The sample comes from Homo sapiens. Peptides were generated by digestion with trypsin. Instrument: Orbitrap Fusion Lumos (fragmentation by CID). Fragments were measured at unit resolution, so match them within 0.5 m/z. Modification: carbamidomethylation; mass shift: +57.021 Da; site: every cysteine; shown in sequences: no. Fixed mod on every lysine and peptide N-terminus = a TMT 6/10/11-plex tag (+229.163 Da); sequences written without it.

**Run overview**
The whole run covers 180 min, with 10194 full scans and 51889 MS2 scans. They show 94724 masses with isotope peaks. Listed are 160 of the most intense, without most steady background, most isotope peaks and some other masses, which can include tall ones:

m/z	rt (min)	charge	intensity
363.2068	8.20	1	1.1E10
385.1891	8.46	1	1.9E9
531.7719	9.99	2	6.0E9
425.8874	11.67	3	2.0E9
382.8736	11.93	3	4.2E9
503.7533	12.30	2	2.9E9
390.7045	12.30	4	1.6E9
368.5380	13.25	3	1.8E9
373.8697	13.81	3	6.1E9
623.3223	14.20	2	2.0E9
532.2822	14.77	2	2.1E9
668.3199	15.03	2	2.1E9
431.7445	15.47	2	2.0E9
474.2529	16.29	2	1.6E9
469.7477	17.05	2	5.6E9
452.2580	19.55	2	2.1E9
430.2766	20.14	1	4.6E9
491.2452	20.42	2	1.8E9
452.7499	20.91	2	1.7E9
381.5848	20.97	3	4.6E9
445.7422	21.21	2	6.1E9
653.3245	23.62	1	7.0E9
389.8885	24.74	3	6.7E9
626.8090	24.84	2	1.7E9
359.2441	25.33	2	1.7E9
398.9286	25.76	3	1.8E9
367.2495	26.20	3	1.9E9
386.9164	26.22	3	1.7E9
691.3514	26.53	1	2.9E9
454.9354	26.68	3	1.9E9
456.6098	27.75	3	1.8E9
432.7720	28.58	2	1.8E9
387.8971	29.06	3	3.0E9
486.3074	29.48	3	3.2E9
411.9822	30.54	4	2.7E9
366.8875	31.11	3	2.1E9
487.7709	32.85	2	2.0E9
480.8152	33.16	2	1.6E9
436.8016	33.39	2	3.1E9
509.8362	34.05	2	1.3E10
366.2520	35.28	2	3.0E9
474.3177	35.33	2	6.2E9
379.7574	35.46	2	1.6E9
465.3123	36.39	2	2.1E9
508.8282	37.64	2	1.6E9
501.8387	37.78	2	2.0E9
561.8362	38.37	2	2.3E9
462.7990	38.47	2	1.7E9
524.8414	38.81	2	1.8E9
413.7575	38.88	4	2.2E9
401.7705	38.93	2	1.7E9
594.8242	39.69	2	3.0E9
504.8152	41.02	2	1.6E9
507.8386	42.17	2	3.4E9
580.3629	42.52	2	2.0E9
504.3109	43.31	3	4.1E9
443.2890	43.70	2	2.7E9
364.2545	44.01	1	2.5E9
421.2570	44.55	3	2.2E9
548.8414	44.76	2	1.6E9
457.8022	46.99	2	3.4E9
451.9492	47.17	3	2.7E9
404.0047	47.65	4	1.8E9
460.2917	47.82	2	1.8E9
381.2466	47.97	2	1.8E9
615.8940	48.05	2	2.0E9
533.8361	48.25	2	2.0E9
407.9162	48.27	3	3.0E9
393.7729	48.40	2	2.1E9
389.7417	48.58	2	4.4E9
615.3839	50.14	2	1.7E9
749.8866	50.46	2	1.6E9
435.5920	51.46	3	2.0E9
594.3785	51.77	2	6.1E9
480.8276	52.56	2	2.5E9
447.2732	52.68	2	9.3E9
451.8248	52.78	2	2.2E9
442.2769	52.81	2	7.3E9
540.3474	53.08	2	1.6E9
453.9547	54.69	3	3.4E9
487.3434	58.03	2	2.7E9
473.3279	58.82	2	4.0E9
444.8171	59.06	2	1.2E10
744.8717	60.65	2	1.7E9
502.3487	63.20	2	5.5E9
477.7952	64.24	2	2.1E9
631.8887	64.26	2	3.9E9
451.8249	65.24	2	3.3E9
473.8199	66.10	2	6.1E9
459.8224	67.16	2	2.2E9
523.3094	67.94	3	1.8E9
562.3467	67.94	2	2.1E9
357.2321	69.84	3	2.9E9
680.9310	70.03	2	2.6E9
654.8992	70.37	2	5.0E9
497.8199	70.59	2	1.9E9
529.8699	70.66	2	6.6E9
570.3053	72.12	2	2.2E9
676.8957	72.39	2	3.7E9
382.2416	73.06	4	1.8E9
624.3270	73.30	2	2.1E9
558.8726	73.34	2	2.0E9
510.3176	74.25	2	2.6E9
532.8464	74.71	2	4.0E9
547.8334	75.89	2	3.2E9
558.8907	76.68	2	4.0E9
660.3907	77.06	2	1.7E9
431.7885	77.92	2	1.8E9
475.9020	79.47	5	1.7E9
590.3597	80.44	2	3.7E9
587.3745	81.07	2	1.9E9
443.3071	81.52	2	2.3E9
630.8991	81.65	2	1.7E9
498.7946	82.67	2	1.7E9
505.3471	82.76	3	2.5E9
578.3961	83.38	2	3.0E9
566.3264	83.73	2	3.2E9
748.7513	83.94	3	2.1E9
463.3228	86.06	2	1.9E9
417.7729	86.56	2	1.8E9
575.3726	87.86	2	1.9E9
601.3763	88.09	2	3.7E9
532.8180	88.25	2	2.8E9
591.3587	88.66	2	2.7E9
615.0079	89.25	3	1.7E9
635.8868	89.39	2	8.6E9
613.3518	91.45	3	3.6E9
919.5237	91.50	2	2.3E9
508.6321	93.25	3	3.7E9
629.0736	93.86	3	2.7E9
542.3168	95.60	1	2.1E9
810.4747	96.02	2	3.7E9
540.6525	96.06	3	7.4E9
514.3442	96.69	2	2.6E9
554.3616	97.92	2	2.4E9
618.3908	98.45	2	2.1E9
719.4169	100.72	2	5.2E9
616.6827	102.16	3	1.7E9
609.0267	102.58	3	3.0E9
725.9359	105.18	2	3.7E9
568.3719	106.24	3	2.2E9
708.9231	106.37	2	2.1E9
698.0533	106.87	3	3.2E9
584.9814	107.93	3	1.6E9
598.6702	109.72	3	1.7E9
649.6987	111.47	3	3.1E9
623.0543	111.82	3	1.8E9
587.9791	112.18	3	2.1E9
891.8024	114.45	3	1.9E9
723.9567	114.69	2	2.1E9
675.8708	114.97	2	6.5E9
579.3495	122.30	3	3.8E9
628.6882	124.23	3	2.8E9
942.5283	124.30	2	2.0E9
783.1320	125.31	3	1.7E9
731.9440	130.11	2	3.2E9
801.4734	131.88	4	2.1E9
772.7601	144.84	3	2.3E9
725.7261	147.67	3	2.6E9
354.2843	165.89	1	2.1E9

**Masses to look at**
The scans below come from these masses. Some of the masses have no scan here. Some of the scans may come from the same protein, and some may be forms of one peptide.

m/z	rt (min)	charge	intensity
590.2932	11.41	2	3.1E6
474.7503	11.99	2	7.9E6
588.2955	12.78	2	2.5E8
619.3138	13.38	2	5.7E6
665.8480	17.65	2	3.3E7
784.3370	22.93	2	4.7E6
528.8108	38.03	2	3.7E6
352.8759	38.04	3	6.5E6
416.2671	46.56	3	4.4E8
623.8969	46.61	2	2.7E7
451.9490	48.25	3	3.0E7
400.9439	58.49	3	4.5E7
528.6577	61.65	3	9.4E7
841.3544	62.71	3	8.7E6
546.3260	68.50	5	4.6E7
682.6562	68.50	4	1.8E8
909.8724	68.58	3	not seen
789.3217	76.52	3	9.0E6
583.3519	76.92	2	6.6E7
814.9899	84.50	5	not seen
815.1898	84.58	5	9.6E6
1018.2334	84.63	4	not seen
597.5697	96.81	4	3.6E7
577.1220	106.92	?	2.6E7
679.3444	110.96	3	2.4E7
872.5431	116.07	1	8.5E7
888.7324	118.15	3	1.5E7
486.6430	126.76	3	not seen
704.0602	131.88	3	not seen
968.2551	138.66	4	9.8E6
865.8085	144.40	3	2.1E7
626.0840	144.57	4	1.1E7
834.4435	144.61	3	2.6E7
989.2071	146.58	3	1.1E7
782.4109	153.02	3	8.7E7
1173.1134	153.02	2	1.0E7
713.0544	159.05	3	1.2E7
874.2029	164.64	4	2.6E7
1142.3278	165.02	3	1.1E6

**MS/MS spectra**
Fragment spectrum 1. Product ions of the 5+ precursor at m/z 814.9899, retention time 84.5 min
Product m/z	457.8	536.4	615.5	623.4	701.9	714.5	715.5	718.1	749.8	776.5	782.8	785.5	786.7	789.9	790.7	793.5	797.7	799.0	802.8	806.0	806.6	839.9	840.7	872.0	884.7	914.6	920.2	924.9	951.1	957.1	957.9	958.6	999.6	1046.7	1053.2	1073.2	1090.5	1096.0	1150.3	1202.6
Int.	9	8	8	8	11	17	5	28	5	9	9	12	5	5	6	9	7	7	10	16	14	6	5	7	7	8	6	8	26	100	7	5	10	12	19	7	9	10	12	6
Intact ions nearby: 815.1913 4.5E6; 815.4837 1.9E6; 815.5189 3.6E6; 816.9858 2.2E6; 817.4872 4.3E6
Best match: GTLGGVAECQPGTGQCFCKPHVCGQACASCK selected as M+1 (0.90)
From: Laminin subunit alpha-5 (LAMA5, O15230)
What each peak is:
- y(2), 536.4
- y(3), 623.4
- y(21)+++, 957.1
- y(22)+++, 999.6
- y(23)+++, 1053.2
- y(24)+++, 1096.0
- b(5), 615.5
- b(6), 714.5
- b(7), 785.5
- b(8), 914.6
- b(8)++, 457.8
- b(10), 1202.6
- b(28)+++, 1150.3
- b(6) isotope, 715.5
- b(7) isotope, 786.7

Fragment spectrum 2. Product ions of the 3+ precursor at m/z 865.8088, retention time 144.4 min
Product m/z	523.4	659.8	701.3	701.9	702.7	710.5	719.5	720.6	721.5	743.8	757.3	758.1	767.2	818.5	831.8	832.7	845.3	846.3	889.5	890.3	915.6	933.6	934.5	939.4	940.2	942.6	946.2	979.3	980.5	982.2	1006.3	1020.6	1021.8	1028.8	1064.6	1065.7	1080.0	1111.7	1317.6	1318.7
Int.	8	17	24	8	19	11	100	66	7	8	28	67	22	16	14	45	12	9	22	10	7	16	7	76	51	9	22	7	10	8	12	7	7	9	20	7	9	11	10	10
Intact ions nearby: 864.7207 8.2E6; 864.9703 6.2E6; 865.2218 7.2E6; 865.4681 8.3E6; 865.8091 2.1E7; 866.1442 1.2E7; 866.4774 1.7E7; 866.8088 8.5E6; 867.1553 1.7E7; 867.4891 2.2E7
Best match: VTPEEYAGQITLMDVPVFK (0.90)
From: Ras-specific guanine nucleotide-releasing factor RalGPS2 (RALGPS2, Q86X27)
What each peak is:
- y(2), 523.4
- y(4), 719.5
- y(5), 818.5
- y(6), 933.6
- y(7), 1064.6
- b(10), 1317.6
- b(10)++, 659.8
- b(13)++, 831.8
- b(14)++, 889.5
- b(15)++, 939.4
- y(6)-H2O, 915.6
- y(6) isotope, 934.5
- y(7) isotope, 1065.7
- b(10) isotope, 1318.7

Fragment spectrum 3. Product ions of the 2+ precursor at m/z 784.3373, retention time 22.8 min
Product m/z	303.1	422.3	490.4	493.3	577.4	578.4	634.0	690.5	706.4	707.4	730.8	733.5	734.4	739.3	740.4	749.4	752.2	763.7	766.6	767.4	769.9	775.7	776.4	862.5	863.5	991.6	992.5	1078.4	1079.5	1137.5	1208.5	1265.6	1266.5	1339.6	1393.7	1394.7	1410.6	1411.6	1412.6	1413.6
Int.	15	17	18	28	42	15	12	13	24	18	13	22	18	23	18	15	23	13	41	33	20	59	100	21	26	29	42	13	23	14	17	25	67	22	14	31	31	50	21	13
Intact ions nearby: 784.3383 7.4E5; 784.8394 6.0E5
Best match: MENEECNEQR (0.90)
From: DnaJ homolog subfamily C member 12 (DNAJC12, Q9UKB3)
What each peak is:
- y(5), 706.4
- y(8), 1078.4
- b(2), 490.4
- b(4), 733.5
- b(5), 862.5
- b(8), 1265.6
- b(9), 1393.7
- precursor-H2O++, 775.7

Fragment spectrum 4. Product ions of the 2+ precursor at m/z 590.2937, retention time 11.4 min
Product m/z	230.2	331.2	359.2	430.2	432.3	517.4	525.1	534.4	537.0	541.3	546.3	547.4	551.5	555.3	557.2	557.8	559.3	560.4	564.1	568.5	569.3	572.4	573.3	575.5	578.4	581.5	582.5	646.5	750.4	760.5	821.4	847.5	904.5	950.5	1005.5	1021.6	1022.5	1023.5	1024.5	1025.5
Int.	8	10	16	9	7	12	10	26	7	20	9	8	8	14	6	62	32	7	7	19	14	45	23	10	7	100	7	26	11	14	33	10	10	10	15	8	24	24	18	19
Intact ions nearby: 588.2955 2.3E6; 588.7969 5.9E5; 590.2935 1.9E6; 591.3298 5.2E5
Best match: EASENSGTR (0.99)
From: Serine protease HTRA2, mitochondrial (HTRA2, O43464)
What each peak is:
- y(5), 534.4
- y(7), 750.4
- y(8), 821.4
- b(1), 359.2
- b(2), 430.2
- b(3), 517.4
- b(4), 646.5
- b(5), 760.5
- b(6), 847.5
- b(7), 904.5
- b(8), 1005.5
- a(1), 331.2
- precursor-H2O++, 581.5

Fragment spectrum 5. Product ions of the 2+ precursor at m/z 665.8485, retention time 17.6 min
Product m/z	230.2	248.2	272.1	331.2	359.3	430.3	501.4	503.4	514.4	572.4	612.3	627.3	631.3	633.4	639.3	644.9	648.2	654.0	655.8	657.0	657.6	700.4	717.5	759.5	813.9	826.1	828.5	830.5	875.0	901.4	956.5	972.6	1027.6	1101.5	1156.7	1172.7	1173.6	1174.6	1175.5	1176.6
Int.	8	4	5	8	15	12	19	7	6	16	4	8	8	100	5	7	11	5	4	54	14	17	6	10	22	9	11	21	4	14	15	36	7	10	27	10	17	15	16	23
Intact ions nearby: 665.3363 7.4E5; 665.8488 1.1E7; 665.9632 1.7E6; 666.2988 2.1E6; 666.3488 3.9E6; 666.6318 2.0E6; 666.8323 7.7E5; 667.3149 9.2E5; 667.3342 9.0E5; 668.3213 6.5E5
Best match: EAAAQQQAER (0.99)
From: TBC1 domain family member 20 (TBC1D20, Q96BZ9)
What each peak is:
- y(4), 503.4
- y(5), 631.3
- y(6), 759.5
- y(7), 830.5
- y(8), 901.4
- y(9), 972.6
- b(1), 359.3
- b(2), 430.3
- b(3), 501.4
- b(4), 572.4
- b(5), 700.4
- b(6), 828.5
- b(7), 956.5
- b(8), 1027.6
- b(9), 1156.7
- a(1), 331.2
- precursor-H2O++, 657.0

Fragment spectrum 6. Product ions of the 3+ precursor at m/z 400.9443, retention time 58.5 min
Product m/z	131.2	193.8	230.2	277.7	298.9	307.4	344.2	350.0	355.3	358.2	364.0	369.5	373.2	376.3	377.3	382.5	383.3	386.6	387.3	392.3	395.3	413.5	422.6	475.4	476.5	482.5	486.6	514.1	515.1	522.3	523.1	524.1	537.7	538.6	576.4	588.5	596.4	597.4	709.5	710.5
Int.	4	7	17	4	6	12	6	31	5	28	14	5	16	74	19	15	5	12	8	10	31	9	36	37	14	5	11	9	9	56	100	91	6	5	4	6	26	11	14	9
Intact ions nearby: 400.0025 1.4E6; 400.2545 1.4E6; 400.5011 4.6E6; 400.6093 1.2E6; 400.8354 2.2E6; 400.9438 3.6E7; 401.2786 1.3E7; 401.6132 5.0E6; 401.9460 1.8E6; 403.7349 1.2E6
Best match: GARVVLK (0.80); GARVLVK (0.05)
Two adjacent residues could be the other way round.
From: Di-N-acetylchitobiase (CTBS, Q01459), if the peptide is right
What each peak is (best match):
- y(1), 376.3
- y(3), 588.5
- y(4)++, 344.2
- y(5)++, 422.6
- b(2), 358.2
- b(4)++, 307.4
- b(6)++, 413.5
- precursor-H2O+++, 395.3
- y(1) isotope, 377.3

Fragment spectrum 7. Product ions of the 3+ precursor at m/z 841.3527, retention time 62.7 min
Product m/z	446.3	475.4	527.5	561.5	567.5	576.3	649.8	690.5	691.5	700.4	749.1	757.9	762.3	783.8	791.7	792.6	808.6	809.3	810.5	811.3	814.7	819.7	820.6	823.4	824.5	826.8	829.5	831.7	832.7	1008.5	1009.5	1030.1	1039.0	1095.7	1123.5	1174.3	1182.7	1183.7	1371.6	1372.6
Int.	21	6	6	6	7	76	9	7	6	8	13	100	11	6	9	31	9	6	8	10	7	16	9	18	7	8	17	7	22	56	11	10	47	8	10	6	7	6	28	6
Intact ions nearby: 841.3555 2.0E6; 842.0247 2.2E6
Best match: RCNCESDFTDGTCEDLTGR (0.99)
From: Laminin subunit alpha-5 (LAMA5, O15230)
What each peak is:
- y(4), 446.3
- y(5), 561.5
- y(6), 690.5
- y(9), 1008.5
- y(10), 1123.5
- y(12), 1371.6
- b(5)++, 475.4
- b(7)++, 576.3
- b(8)++, 649.8
- b(9)++, 700.4
- b(10)++, 757.9
- b(15)++, 1039.0
- b(16)++, 1095.7
- b(10)-H2O++, 749.1
- b(15)-H2O++, 1030.1
- y(9) isotope, 1009.5
- y(12) isotope, 1372.6

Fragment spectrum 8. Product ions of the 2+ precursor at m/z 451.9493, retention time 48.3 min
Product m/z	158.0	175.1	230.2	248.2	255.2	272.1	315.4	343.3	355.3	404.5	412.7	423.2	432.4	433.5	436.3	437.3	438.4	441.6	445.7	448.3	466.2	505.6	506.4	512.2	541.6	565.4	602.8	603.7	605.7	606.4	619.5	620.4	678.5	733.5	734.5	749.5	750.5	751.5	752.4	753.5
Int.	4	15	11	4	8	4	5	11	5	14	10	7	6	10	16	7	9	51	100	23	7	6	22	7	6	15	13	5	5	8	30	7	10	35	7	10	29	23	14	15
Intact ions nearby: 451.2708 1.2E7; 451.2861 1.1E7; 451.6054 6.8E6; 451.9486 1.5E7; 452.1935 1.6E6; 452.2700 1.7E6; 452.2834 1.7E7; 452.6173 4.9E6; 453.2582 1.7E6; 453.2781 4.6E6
Best match: no peptide assigned

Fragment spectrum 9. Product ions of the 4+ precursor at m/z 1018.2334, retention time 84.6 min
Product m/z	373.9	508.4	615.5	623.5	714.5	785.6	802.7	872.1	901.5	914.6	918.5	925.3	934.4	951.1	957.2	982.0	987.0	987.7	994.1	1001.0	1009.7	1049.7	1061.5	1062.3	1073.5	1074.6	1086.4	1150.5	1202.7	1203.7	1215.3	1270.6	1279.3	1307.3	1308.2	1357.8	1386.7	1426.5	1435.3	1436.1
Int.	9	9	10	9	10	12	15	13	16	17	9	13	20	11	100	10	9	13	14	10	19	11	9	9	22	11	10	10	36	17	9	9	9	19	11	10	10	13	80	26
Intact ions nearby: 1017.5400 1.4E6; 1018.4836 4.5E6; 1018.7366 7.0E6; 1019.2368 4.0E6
Best match: GTLGGVAECQPGTGQCFCKPHVCGQACASCK (0.99)
From: Laminin subunit alpha-5 (LAMA5, O15230)
What each peak is:
- y(3), 623.5
- y(9), 1270.6
- y(12)++, 802.7
- y(18)++, 1307.3
- y(18)+++, 872.1
- y(19)++, 1357.8
- y(21)+++, 957.2
- b(5), 615.5
- b(6), 714.5
- b(7), 785.6
- b(8), 914.6
- b(10), 1202.7
- b(22)+++, 934.4
- b(23)+++, 987.7
- b(10) isotope, 1203.7

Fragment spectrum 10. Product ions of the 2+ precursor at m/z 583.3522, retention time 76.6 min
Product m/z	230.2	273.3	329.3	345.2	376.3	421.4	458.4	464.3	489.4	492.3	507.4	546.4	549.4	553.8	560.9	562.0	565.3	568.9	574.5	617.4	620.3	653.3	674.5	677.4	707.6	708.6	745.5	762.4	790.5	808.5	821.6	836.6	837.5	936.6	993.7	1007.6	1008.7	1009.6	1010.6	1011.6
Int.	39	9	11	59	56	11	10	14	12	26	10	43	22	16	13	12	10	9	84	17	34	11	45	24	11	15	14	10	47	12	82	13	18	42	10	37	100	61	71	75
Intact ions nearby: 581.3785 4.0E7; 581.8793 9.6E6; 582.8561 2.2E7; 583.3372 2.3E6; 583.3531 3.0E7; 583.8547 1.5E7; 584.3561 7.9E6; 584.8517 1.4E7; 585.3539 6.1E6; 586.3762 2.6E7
Best match: DFGAGLK (0.99)
From: Laminin subunit alpha-5 (LAMA5, O15230) (or a close relative)
What each peak is:
- y(1), 376.3
- y(2), 489.4
- y(3), 546.4
- y(4), 617.4
- y(5), 674.5
- y(6), 821.6
- b(1), 345.2
- b(2), 492.3
- b(3), 549.4
- b(4), 620.3
- b(5), 677.4
- b(6), 790.5
- a(2), 464.3
- a(6), 762.4
- precursor-H2O++, 574.5

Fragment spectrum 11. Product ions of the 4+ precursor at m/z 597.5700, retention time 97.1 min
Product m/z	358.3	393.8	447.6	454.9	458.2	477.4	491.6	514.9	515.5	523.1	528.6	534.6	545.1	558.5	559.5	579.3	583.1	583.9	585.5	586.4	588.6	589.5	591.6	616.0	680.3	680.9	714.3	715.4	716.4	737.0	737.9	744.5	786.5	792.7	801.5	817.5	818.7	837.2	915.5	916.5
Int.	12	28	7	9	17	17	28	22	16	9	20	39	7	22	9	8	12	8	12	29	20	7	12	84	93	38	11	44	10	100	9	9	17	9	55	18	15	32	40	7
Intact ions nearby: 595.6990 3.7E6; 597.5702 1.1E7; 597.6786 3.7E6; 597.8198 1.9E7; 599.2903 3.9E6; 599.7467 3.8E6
Best match: unassigned

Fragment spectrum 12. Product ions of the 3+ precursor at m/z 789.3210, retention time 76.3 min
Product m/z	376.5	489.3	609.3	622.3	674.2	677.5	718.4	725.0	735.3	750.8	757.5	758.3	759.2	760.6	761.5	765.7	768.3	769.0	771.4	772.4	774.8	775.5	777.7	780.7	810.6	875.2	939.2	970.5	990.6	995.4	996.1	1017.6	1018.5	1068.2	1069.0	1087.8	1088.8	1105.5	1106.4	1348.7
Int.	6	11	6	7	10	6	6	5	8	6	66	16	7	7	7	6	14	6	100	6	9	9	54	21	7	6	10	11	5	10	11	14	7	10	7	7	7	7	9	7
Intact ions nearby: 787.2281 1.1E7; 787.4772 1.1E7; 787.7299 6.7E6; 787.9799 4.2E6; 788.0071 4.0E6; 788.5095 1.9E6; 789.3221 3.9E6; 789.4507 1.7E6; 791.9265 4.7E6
Best match: CNCESDFTDGTCEDLTGR (0.60)
From: Laminin subunit alpha-5 (LAMA5, O15230), if the peptide is right
What each peak is:
- b(6), 995.4
- b(15)++, 1017.6
- b(16)++, 1068.2
- y(10)-H2O, 1105.5
- y(10)-NH3, 1106.4
- y(12)-H2O++, 677.5

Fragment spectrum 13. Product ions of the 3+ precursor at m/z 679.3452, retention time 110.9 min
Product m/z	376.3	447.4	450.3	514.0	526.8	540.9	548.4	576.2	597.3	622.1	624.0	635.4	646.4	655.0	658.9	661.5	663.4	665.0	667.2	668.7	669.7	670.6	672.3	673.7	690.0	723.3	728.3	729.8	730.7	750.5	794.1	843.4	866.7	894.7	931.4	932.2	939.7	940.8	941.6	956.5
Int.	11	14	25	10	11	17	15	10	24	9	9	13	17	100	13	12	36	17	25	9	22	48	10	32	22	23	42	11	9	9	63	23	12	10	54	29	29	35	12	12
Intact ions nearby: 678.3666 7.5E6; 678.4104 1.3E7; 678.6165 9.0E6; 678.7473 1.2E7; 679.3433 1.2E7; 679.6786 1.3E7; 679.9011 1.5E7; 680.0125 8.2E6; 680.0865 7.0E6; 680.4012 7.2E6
Best match: RLLGPQWLDYDCDR (0.99)
From: MTOR-associated protein MEAK7 (MEAK7, Q6P9B6)
What each peak is:
- y(3), 450.3
- y(5), 728.3
- y(6), 843.4
- y(7), 956.5
- b(4), 669.7
- b(6), 894.7
- b(7)++, 540.9
- b(9)++, 655.0
- b(11)++, 794.1
- b(13)++, 931.4
- precursor-H2O+++, 673.7

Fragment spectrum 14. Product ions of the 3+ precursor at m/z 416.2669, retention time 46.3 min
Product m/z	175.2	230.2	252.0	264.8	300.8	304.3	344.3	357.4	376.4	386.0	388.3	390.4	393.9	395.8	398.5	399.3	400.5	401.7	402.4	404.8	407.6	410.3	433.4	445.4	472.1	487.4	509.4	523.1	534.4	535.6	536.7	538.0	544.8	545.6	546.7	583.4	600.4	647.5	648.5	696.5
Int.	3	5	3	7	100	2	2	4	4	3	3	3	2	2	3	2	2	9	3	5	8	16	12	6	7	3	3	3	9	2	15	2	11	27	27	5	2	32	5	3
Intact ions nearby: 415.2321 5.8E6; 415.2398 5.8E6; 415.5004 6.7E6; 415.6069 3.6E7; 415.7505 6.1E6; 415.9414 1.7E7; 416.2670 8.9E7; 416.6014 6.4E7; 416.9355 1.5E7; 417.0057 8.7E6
Best match: RVDLTGK (0.99)
From: MTOR-associated protein MEAK7 (MEAK7, Q6P9B6)
What each peak is:
- y(1), 376.4
- y(2), 433.4
- y(3), 534.4
- y(4), 647.5
- b(3), 600.4
- b(3)++, 300.8
- b(4)++, 357.4
- b(3)-NH3, 583.4
- b(4)-NH3, 696.5
- precursor-H2O+++, 410.3
- y(3) isotope, 535.6
- y(4) isotope, 648.5

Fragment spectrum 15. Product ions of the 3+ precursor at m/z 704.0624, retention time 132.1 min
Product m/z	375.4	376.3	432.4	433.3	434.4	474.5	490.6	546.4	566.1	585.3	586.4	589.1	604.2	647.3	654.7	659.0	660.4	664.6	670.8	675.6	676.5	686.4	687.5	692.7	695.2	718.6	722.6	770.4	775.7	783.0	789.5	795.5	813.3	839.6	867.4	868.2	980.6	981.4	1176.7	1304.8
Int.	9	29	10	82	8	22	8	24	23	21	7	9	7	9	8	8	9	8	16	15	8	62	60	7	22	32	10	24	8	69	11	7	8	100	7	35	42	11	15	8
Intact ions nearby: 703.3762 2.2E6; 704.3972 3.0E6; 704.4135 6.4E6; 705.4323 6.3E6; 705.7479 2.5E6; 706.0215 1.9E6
Best match: EQPWPLPVQMELGK (0.99)
From: DNA-directed RNA polymerase, mitochondrial (POLRMT, O00411)
What each peak is:
- y(1), 376.3
- y(2), 433.3
- y(3), 546.4
- y(4), 675.6
- y(8)++, 566.1
- y(10)++, 670.8
- b(4), 770.4
- b(6), 980.6
- b(8), 1176.7
- b(8)++, 589.1
- b(9), 1304.8
- b(10)++, 718.6
- b(11)++, 783.0
- b(12)++, 839.6
- b(13)++, 868.2
- y(5)-NH3, 789.5
- y(2) isotope, 434.4
- y(4) isotope, 676.5
- b(6) isotope, 981.4

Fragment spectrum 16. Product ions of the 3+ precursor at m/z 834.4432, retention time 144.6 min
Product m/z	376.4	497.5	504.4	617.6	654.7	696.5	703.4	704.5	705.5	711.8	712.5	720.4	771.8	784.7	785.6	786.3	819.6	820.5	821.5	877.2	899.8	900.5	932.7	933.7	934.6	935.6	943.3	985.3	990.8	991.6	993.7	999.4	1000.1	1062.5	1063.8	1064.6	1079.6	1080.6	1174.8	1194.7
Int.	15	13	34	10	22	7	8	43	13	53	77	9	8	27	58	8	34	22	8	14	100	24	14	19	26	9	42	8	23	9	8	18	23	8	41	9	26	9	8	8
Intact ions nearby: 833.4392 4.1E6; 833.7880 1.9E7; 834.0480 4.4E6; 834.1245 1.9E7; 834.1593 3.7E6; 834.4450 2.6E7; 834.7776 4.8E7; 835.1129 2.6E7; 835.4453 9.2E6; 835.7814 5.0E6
Best match: RFYPAEWQDFLDSLQK (0.99)
From: Nucleolar protein 16 (NOP16, Q9Y3C1)
What each peak is:
- y(1), 376.4
- y(2), 504.4
- y(3), 617.6
- y(4), 704.5
- y(5), 819.6
- y(6), 932.7
- y(7), 1079.6
- y(8), 1194.7
- y(14)++, 985.3
- b(3), 696.5
- b(6), 993.7
- b(6)++, 497.5
- b(8)++, 654.7
- b(9)++, 711.8
- b(10)++, 785.6
- b(12)++, 899.8
- b(13)++, 943.3
- b(15)++, 1063.8
- b(14)-H2O++, 990.8
- y(4) isotope, 705.5
- y(5) isotope, 820.5
- y(7) isotope, 1080.6

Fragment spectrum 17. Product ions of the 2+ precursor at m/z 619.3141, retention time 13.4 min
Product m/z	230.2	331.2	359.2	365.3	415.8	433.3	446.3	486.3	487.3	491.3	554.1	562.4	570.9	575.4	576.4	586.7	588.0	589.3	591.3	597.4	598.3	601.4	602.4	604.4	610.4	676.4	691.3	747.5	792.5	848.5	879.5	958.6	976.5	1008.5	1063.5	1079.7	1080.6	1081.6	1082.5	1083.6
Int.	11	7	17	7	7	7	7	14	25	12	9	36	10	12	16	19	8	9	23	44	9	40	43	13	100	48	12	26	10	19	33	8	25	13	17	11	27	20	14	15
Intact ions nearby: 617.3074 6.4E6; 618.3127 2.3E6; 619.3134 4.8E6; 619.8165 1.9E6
Best match: ESTEATQSR (0.99)
From: GON-4-like protein (GON4L, Q3T8J9)
What each peak is:
- y(4), 491.3
- y(5), 562.4
- y(6), 691.3
- y(7), 792.5
- y(8), 879.5
- b(1), 359.2
- b(2), 446.3
- b(4), 676.4
- b(5), 747.5
- b(6), 848.5
- b(7), 976.5
- b(8), 1063.5
- b(7)-H2O, 958.6
- a(1), 331.2
- precursor-H2O++, 610.4

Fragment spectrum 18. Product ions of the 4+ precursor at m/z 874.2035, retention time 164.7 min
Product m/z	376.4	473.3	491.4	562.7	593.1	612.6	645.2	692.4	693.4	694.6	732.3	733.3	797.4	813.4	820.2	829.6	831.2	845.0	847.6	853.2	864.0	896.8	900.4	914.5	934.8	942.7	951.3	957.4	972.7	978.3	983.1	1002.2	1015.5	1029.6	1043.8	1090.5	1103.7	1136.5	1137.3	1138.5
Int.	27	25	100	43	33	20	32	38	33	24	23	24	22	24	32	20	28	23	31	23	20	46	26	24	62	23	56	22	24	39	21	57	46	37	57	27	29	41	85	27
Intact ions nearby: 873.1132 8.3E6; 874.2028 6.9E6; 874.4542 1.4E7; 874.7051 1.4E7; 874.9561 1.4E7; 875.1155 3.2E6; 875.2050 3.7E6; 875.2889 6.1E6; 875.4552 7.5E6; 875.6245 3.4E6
Best match: STNLLAAETASLEEQLQGWGEVMLMADK (0.90)
From: ADP-ribosylation factor-like protein 6-interacting protein 1 (ARL6IP1, Q15041)
What each peak is:
- y(1), 376.4
- y(2), 491.4
- y(3), 562.7
- y(12)++, 797.4
- y(17)++, 1103.7
- b(6), 829.6
- b(7), 900.4
- b(8), 1029.6
- b(16)++, 951.3
- b(17)++, 1015.5
- b(18)++, 1043.8
- b(19)++, 1136.5
- y(2)-H2O, 473.3
- b(4) or b(11)++, 645.2

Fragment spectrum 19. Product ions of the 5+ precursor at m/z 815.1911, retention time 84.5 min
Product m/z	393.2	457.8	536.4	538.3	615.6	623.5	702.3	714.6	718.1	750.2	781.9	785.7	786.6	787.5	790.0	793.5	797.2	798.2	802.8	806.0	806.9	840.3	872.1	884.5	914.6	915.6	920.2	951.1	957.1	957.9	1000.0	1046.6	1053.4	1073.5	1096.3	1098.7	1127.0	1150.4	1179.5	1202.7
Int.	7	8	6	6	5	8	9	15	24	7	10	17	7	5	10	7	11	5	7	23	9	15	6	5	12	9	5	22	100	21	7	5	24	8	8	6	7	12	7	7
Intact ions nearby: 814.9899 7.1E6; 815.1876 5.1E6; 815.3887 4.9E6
Best match: GTLGGVAECQPGTGQCFCKPHVCGQACASCK selected as M+2 (0.90)
From: Laminin subunit alpha-5 (LAMA5, O15230)
What each peak is:
- y(2), 536.4
- y(3), 623.5
- y(21)+++, 957.1
- b(5), 615.6
- b(6), 714.6
- b(7), 785.7
- b(8), 914.6
- b(10), 1202.7
- b(7) isotope, 786.6
- b(8) isotope, 915.6

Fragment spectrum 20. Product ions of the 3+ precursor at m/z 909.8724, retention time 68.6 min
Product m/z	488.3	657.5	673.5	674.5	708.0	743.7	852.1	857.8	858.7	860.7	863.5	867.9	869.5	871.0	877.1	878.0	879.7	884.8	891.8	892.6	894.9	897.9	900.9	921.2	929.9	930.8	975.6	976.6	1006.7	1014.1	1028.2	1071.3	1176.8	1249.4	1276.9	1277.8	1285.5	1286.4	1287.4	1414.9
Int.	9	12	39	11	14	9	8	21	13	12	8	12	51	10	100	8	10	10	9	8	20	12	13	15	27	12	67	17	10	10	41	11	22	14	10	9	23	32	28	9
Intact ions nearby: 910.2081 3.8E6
Best match: KEGSDGPLATSKPVPAEK (0.99)
From: Signal recognition particle receptor subunit alpha (SRPRA, P08240)
What each peak is:
- y(4), 673.5
- y(6), 869.5
- y(10)++, 743.7
- y(13)++, 877.1
- y(16)++, 1006.7
- y(17)++, 1071.3
- b(4), 860.7
- b(5), 975.6
- b(12)++, 929.9
- b(14)++, 1028.2
- b(17)++, 1176.8
- b(12)-H2O++, 921.2
- b(5)++ or y(2)-NH3, 488.3
- b(9)++ or y(8)++, 657.5
- b(10)++ or y(9)++, 708.0
- y(9) or b(10), 1414.9
- y(4) isotope, 674.5
- b(5) isotope, 976.6

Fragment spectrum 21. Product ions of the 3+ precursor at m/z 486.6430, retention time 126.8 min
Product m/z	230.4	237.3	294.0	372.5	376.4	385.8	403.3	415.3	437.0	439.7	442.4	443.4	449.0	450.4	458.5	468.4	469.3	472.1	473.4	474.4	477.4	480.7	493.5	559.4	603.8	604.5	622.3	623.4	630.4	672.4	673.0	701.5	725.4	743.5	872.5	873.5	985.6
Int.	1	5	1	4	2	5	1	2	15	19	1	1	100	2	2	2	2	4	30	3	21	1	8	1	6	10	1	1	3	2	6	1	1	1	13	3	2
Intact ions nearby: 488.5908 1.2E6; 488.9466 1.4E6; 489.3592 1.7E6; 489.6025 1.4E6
Best match: GLMVLELPK (0.99)
From: Nuclear pore complex protein Nup88 (NUP88, Q99567)
What each peak is:
- y(2), 473.4
- y(2)++, 237.3
- b(4), 630.4
- b(5), 743.5
- b(6), 872.5
- b(6)++, 437.0
- b(7), 985.6
- b(7)++, 493.5
- y(2) isotope, 474.4
- b(6) isotope, 873.5

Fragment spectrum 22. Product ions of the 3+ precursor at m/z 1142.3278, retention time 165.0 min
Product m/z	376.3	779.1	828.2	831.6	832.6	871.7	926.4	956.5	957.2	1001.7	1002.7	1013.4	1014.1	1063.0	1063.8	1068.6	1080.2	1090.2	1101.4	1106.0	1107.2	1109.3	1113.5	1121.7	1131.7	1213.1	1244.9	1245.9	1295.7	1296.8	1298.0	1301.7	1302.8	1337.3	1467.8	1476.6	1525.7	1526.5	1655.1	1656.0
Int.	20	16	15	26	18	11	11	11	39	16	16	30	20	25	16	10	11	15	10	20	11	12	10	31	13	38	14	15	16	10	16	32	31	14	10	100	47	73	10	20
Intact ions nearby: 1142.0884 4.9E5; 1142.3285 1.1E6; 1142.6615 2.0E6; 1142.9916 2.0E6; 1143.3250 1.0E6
Best match: LITVNTPDLVLFVGEALVGNEAVDQLVK (0.90)
From: Signal recognition particle receptor subunit alpha (SRPRA, P08240)
What each peak is:
- y(1), 376.3
- y(5), 831.6
- y(7), 1001.7
- y(9), 1244.9
- y(10), 1301.7
- b(6), 871.7
- b(10), 1295.7
- b(13), 1655.1
- b(13)++, 828.2
- b(16)++, 956.5
- b(17)++, 1013.4
- b(18)++, 1063.0
- b(21)++, 1213.1
- b(23)++, 1298.0
- b(27)++, 1525.7
- b(10) isotope, 1296.8
- y(10) isotope, 1302.8

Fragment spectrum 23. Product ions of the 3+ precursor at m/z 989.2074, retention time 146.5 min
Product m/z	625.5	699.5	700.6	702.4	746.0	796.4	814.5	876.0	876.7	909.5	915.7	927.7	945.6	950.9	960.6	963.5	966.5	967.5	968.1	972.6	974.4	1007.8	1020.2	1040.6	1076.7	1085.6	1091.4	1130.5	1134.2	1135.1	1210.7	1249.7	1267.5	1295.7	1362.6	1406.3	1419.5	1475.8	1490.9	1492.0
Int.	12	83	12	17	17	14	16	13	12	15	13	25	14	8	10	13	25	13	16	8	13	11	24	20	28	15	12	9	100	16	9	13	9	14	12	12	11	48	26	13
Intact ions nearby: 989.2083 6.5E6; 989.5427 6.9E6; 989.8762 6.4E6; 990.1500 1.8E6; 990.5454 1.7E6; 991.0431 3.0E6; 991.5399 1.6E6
Best match: FCSGDLGPEGILPDTHLLDPLLK (0.99)
From: Long-chain fatty acid transport protein 1 (SLC27A1, Q6PCB7)
What each peak is:
- y(4), 699.5
- y(5), 814.5
- y(6), 927.7
- y(7), 1040.6
- y(11), 1490.9
- y(11)++, 746.0
- y(18)++, 1085.6
- b(5), 796.4
- b(6), 909.5
- b(7), 966.5
- b(10), 1249.7
- b(10)++, 625.5
- b(11), 1362.6
- b(12), 1475.8
- b(16)++, 963.5
- b(19)++, 1134.2
- b(17)++ or y(17)-H2O++, 1020.2
- b(18)++ or y(18)-H2O++, 1076.7
- y(4) isotope, 700.6
- b(7) isotope, 967.5
- y(11) isotope, 1492.0

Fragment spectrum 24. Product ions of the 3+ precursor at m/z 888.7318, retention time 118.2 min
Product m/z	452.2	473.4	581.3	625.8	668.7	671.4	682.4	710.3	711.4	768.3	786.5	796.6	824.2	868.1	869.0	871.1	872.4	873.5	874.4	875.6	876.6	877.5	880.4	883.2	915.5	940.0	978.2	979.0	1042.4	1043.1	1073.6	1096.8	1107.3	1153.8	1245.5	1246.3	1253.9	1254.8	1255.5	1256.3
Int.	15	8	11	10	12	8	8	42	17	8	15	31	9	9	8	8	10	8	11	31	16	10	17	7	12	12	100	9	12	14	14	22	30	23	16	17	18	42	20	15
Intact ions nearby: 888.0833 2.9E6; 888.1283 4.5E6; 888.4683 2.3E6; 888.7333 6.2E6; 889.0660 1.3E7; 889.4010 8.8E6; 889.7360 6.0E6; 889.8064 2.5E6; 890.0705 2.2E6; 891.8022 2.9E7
Best match: not identified

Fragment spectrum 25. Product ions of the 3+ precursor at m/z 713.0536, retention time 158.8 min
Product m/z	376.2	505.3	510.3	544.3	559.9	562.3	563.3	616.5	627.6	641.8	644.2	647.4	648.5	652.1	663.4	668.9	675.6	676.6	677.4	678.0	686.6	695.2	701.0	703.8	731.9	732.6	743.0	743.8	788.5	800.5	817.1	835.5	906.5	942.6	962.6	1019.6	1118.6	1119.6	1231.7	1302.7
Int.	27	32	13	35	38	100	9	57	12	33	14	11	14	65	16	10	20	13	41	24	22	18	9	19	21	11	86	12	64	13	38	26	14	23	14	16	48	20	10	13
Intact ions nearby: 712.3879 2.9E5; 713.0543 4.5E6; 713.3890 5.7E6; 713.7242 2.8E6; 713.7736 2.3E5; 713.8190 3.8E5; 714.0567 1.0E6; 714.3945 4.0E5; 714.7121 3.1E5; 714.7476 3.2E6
Best match: MNGQASSVNIAATASEK (0.90)
From: Ras-specific guanine nucleotide-releasing factor RalGPS2 (RALGPS2, Q86X27)
What each peak is:
- y(1), 376.2
- y(2), 505.3
- y(4), 663.4
- y(6), 835.5
- y(7), 906.5
- y(8), 1019.6
- y(8)++, 510.3
- y(12)++, 703.8
- b(9), 1118.6
- b(9)++, 559.9
- b(10), 1231.7
- b(10)++, 616.5
- b(11), 1302.7
- b(11)++, 652.1
- b(15)++, 817.1
- b(9) isotope, 1119.6

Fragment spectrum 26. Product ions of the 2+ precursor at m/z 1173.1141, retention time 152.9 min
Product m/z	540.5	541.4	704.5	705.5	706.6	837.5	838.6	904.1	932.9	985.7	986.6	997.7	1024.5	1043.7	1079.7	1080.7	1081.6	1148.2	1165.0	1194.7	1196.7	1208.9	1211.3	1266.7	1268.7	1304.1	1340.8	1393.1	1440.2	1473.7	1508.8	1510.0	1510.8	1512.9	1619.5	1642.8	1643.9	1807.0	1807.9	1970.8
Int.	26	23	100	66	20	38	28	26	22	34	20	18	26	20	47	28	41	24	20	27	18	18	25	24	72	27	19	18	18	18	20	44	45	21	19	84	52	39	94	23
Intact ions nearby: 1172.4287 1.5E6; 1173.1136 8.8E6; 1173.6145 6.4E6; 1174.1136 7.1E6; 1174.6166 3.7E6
Compared with scan 16, this peptide measures about 156.09 Da lighter. Shared peaks include that scan's y(4), y(7) and y(8). Shifted by that mass: scan 16's b(3) to 540.5 (b(2) here), b(6) to 837.5 (b(5) here).
Best match: FYPAEWQDFLDSLQK (0.90)
From: Nucleolar protein 16 (NOP16, Q9Y3C1)
What each peak is:
- y(4), 704.5
- y(7), 1079.7
- y(8), 1194.7
- b(2), 540.5
- b(5), 837.5
- b(8), 1266.7
- y(10) or b(10)-H2O, 1508.8
- y(7) isotope, 1080.7

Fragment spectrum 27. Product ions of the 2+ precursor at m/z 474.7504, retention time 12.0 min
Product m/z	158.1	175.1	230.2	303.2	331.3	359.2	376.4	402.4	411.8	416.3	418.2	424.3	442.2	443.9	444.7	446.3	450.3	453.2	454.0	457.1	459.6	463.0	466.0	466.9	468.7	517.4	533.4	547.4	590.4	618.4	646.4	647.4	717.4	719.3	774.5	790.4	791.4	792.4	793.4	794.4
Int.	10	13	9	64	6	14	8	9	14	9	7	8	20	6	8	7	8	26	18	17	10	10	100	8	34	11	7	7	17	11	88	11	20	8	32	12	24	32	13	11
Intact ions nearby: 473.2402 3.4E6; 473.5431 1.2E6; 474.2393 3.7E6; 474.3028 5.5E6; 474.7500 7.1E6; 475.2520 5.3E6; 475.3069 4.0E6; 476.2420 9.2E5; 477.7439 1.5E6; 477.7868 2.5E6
Best match: ESAEAGR (0.95)
From: Ankyrin repeat domain-containing protein 11 (ANKRD11, Q6UB99)
What each peak is:
- y(1), 175.1
- y(3), 303.2
- y(6), 590.4
- b(1), 359.2
- b(2), 446.3
- b(3), 517.4
- b(4), 646.4
- b(5), 717.4
- b(6), 774.5
- a(1), 331.3
- a(2), 418.2
- a(4), 618.4
- precursor-H2O++, 466.0
- b(4) isotope, 647.4

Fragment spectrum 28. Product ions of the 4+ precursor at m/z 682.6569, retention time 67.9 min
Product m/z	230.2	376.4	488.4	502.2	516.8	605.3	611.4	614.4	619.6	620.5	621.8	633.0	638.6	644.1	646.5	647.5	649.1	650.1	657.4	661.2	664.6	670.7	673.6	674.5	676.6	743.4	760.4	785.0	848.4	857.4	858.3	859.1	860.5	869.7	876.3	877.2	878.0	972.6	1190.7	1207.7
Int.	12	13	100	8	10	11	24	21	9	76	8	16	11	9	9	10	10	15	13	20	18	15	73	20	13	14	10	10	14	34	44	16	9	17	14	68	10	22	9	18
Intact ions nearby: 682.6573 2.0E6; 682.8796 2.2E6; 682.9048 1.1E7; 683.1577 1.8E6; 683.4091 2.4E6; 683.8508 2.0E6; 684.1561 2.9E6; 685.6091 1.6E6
The same neutral mass as scan 20, at another charge. Shared peaks include scan 20's b(4), y(4), y(6) and y(13)++.
Best match: KEGSDGPLATSKPVPAEK (0.90)
From: Signal recognition particle receptor subunit alpha (SRPRA, P08240)
What each peak is:
- y(1), 376.4
- y(4), 673.6
- y(6), 869.7
- y(12)++, 848.4
- y(13)++, 877.2
- b(4), 860.5
- b(6)++, 516.8
- b(12)+++, 620.5
- b(17)+++, 785.0
- b(5)++ or y(2)-NH3, 488.4
- b(9)++ or y(8)++, 657.4
- y(10)++ or b(11)-NH3++, 743.4
- y(4) isotope, 674.5

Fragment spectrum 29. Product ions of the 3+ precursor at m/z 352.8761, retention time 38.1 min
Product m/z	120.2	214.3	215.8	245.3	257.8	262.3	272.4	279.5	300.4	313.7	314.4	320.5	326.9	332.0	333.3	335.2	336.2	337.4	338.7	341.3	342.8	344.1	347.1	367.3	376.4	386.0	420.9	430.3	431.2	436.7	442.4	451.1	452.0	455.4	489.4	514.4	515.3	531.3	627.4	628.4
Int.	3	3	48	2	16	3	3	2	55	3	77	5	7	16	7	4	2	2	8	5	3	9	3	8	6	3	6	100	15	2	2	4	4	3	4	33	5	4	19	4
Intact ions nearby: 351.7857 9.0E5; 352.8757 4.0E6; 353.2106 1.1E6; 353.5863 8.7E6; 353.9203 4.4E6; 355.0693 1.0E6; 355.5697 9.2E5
Best match: HFLPASR (0.95)
From: Kinesin-like protein KIF22 (KIF22, Q14807)
What each peak is:
- y(2), 262.3
- y(3), 333.3
- y(4), 430.3
- y(4)++, 215.8
- y(5)++, 272.4
- b(1), 367.3
- b(2), 514.4
- b(2)++, 257.8
- b(3), 627.4
- b(3)++, 314.4
- immonium F, 120.2
- y(4) isotope, 431.2
- b(2) isotope, 515.3
- b(3) isotope, 628.4

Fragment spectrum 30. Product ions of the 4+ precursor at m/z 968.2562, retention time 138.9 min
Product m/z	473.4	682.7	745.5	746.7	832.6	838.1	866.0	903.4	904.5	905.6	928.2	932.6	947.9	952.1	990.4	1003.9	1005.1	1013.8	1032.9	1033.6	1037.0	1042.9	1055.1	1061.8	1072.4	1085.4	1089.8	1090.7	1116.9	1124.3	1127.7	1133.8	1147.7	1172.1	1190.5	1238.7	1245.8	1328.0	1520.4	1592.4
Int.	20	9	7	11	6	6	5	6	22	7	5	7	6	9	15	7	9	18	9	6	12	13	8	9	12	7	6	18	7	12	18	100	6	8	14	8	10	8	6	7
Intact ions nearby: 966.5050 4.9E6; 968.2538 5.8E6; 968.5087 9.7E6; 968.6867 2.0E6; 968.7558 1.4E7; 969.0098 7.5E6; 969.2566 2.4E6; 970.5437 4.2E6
Best match: RIEEFLAQFQSLDAETKEEEDASGSQPK (0.99)
From: Isoform 2 of Origin recognition complex subunit 3 (ORC3, Q9UBD5-2)
What each peak is:
- y(2), 473.4
- y(5), 745.5
- y(6), 832.6
- y(7), 903.4
- y(9), 1147.7
- y(13)++, 932.6
- y(18)++, 1190.5
- y(20)++, 1328.0
- y(21)+++, 928.2
- y(22)+++, 952.1
- b(5), 904.5
- b(10)++, 746.7
- b(22)+++, 1013.8
- b(23)+++, 1042.9
- b(24)+++, 1061.8
- b(9)++ or y(15)-H2O+++, 682.7
- y(15)++ or y(24)-H2O+++, 1032.9
- b(5) isotope, 905.6

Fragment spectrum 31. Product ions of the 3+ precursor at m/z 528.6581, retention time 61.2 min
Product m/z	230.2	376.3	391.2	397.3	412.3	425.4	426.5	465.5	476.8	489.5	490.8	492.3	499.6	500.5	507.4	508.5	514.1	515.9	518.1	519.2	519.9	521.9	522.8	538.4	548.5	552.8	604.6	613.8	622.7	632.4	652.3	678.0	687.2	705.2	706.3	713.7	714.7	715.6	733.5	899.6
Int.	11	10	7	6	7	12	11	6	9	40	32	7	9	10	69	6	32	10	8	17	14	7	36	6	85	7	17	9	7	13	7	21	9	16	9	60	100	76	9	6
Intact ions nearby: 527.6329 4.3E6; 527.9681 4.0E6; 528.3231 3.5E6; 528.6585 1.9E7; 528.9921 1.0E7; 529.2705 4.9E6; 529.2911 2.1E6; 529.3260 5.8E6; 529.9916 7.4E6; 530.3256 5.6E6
Best match: KTYEDLK (0.65); KTYEDIK (0.35)
The I/L forms fit the peaks equally well.
From: Splicing factor 3A subunit 3 (SF3A3, Q12874) (or a close relative)
What each peak is (best match):
- y(1), 376.3
- y(2), 489.5
- y(3), 604.6
- y(4), 733.5
- y(6)++, 499.6
- b(4)++, 490.8
- b(5)++, 548.5
- precursor-H2O+++, 522.8

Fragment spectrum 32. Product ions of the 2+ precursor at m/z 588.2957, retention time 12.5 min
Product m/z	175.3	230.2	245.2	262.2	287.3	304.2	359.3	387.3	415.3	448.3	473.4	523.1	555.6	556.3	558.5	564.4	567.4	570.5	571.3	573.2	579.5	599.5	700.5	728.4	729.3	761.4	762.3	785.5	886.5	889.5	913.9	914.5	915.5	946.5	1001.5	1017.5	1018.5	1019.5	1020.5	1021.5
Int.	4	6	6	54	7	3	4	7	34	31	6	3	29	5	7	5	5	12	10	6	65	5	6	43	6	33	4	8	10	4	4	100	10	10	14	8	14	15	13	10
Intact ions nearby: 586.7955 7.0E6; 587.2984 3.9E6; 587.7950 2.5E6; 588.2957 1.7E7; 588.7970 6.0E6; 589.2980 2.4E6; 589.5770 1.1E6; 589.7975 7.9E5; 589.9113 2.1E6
Best match: GQPSEGESR (0.99)
From: Glutamine amidotransferase-like class 1 domain-containing protein 3, mitochondrial (GATD3, P0DPI2)
What each peak is:
- y(1), 175.3
- y(2), 262.2
- y(4), 448.3
- y(7), 761.4
- y(8), 889.5
- b(1), 287.3
- b(2), 415.3
- b(4), 599.5
- b(5), 728.4
- b(6), 785.5
- b(7), 914.5
- b(8), 1001.5
- y(2)-NH3, 245.2
- a(2), 387.3
- a(5), 700.5
- a(7), 886.5
- precursor-H2O++, 579.5
- b(5) isotope, 729.3
- y(7) isotope, 762.3
- b(7) isotope, 915.5

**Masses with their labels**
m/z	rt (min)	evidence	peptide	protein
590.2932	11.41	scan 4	EASENSGTR	HTRA2
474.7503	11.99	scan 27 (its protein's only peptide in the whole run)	ESAEAGR	ANKRD11 (rests on one peptide)
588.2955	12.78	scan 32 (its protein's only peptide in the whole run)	GQPSEGESR	GATD3 (rests on one peptide)
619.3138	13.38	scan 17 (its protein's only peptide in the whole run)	ESTEATQSR	GON4L (rests on one peptide)
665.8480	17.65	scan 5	EAAAQQQAER	TBC1D20
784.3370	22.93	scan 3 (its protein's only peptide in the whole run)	MENEECNEQR	DNAJC12 (rests on one peptide)
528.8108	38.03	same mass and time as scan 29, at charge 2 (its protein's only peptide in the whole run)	HFLPASR	KIF22 (rests on one peptide)
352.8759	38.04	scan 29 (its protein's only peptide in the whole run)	HFLPASR	KIF22 (rests on one peptide)
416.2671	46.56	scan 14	RVDLTGK	MEAK7
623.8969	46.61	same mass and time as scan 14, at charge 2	RVDLTGK	MEAK7
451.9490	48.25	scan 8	not assigned	-
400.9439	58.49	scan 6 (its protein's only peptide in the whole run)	GARVVLK (uncertain)	CTBS, if the peptide is right (rests on one peptide)
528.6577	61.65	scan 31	KTYEDLK (I or L uncertain)	SF3A3 (or a close relative)
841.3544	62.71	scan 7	RCNCESDFTDGTCEDLTGR	LAMA5
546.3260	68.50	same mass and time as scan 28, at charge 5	KEGSDGPLATSKPVPAEK	SRPRA
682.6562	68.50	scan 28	KEGSDGPLATSKPVPAEK	SRPRA
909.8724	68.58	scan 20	KEGSDGPLATSKPVPAEK	SRPRA
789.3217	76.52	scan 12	CNCESDFTDGTCEDLTGR (uncertain)	LAMA5, if the peptide is right
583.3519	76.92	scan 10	DFGAGLK	LAMA5 (or a close relative)
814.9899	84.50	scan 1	GTLGGVAECQPGTGQCFCKPHVCGQACASCK selected as M+1	LAMA5
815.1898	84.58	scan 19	GTLGGVAECQPGTGQCFCKPHVCGQACASCK selected as M+2	LAMA5
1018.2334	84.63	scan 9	GTLGGVAECQPGTGQCFCKPHVCGQACASCK	LAMA5
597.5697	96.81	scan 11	not assigned	-
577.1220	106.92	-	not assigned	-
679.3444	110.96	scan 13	RLLGPQWLDYDCDR	MEAK7
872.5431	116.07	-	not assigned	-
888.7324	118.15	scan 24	not assigned	-
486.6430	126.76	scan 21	GLMVLELPK	NUP88
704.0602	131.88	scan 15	EQPWPLPVQMELGK	POLRMT
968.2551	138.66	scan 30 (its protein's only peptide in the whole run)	RIEEFLAQFQSLDAETKEEEDASGSQPK	ORC3 (rests on one peptide)
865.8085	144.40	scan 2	VTPEEYAGQITLMDVPVFK	RALGPS2
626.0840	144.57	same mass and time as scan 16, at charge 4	RFYPAEWQDFLDSLQK	NOP16
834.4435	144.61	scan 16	RFYPAEWQDFLDSLQK	NOP16
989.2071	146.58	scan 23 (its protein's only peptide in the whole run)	FCSGDLGPEGILPDTHLLDPLLK	SLC27A1 (rests on one peptide)
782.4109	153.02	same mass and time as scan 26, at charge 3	FYPAEWQDFLDSLQK	NOP16
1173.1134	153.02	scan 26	FYPAEWQDFLDSLQK	NOP16
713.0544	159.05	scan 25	MNGQASSVNIAATASEK	RALGPS2
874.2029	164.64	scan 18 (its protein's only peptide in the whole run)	STNLLAAETASLEEQLQGWGEVMLMADK	ARL6IP1 (rests on one peptide)
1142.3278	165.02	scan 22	LITVNTPDLVLFVGEALVGNEAVDQLVK	SRPRA

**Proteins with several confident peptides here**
- Scans 1, 7, 9, 10 and 19: 3 peptides of Laminin subunit alpha-5 (LAMA5, O15230). These scans cover residues 428-446, 782-812 and 3003-3009 of its 3695 residues. 1 of the peptides could also come from a close relative. Scan 12 may belong here too.
- Scans 2 and 25: 2 peptides of Ras-specific guanine nucleotide-releasing factor RalGPS2 (RALGPS2, Q86X27). These scans cover residues 4-20 and 48-66 of its 583 residues.
- Scans 13 and 14: 2 peptides of MTOR-associated protein MEAK7 (MEAK7, Q6P9B6). These scans cover residues 72-78 and 180-193 of its 456 residues.
- Scans 16 and 26: 2 peptides of Nucleolar protein 16 (NOP16, Q9Y3C1). These scans cover residues 157-172 of its 178 residues.
- Scans 20, 22 and 28: 2 peptides of Signal recognition particle receptor subunit alpha (SRPRA, P08240). These scans cover residues 174-191 and 538-565 of its 638 residues.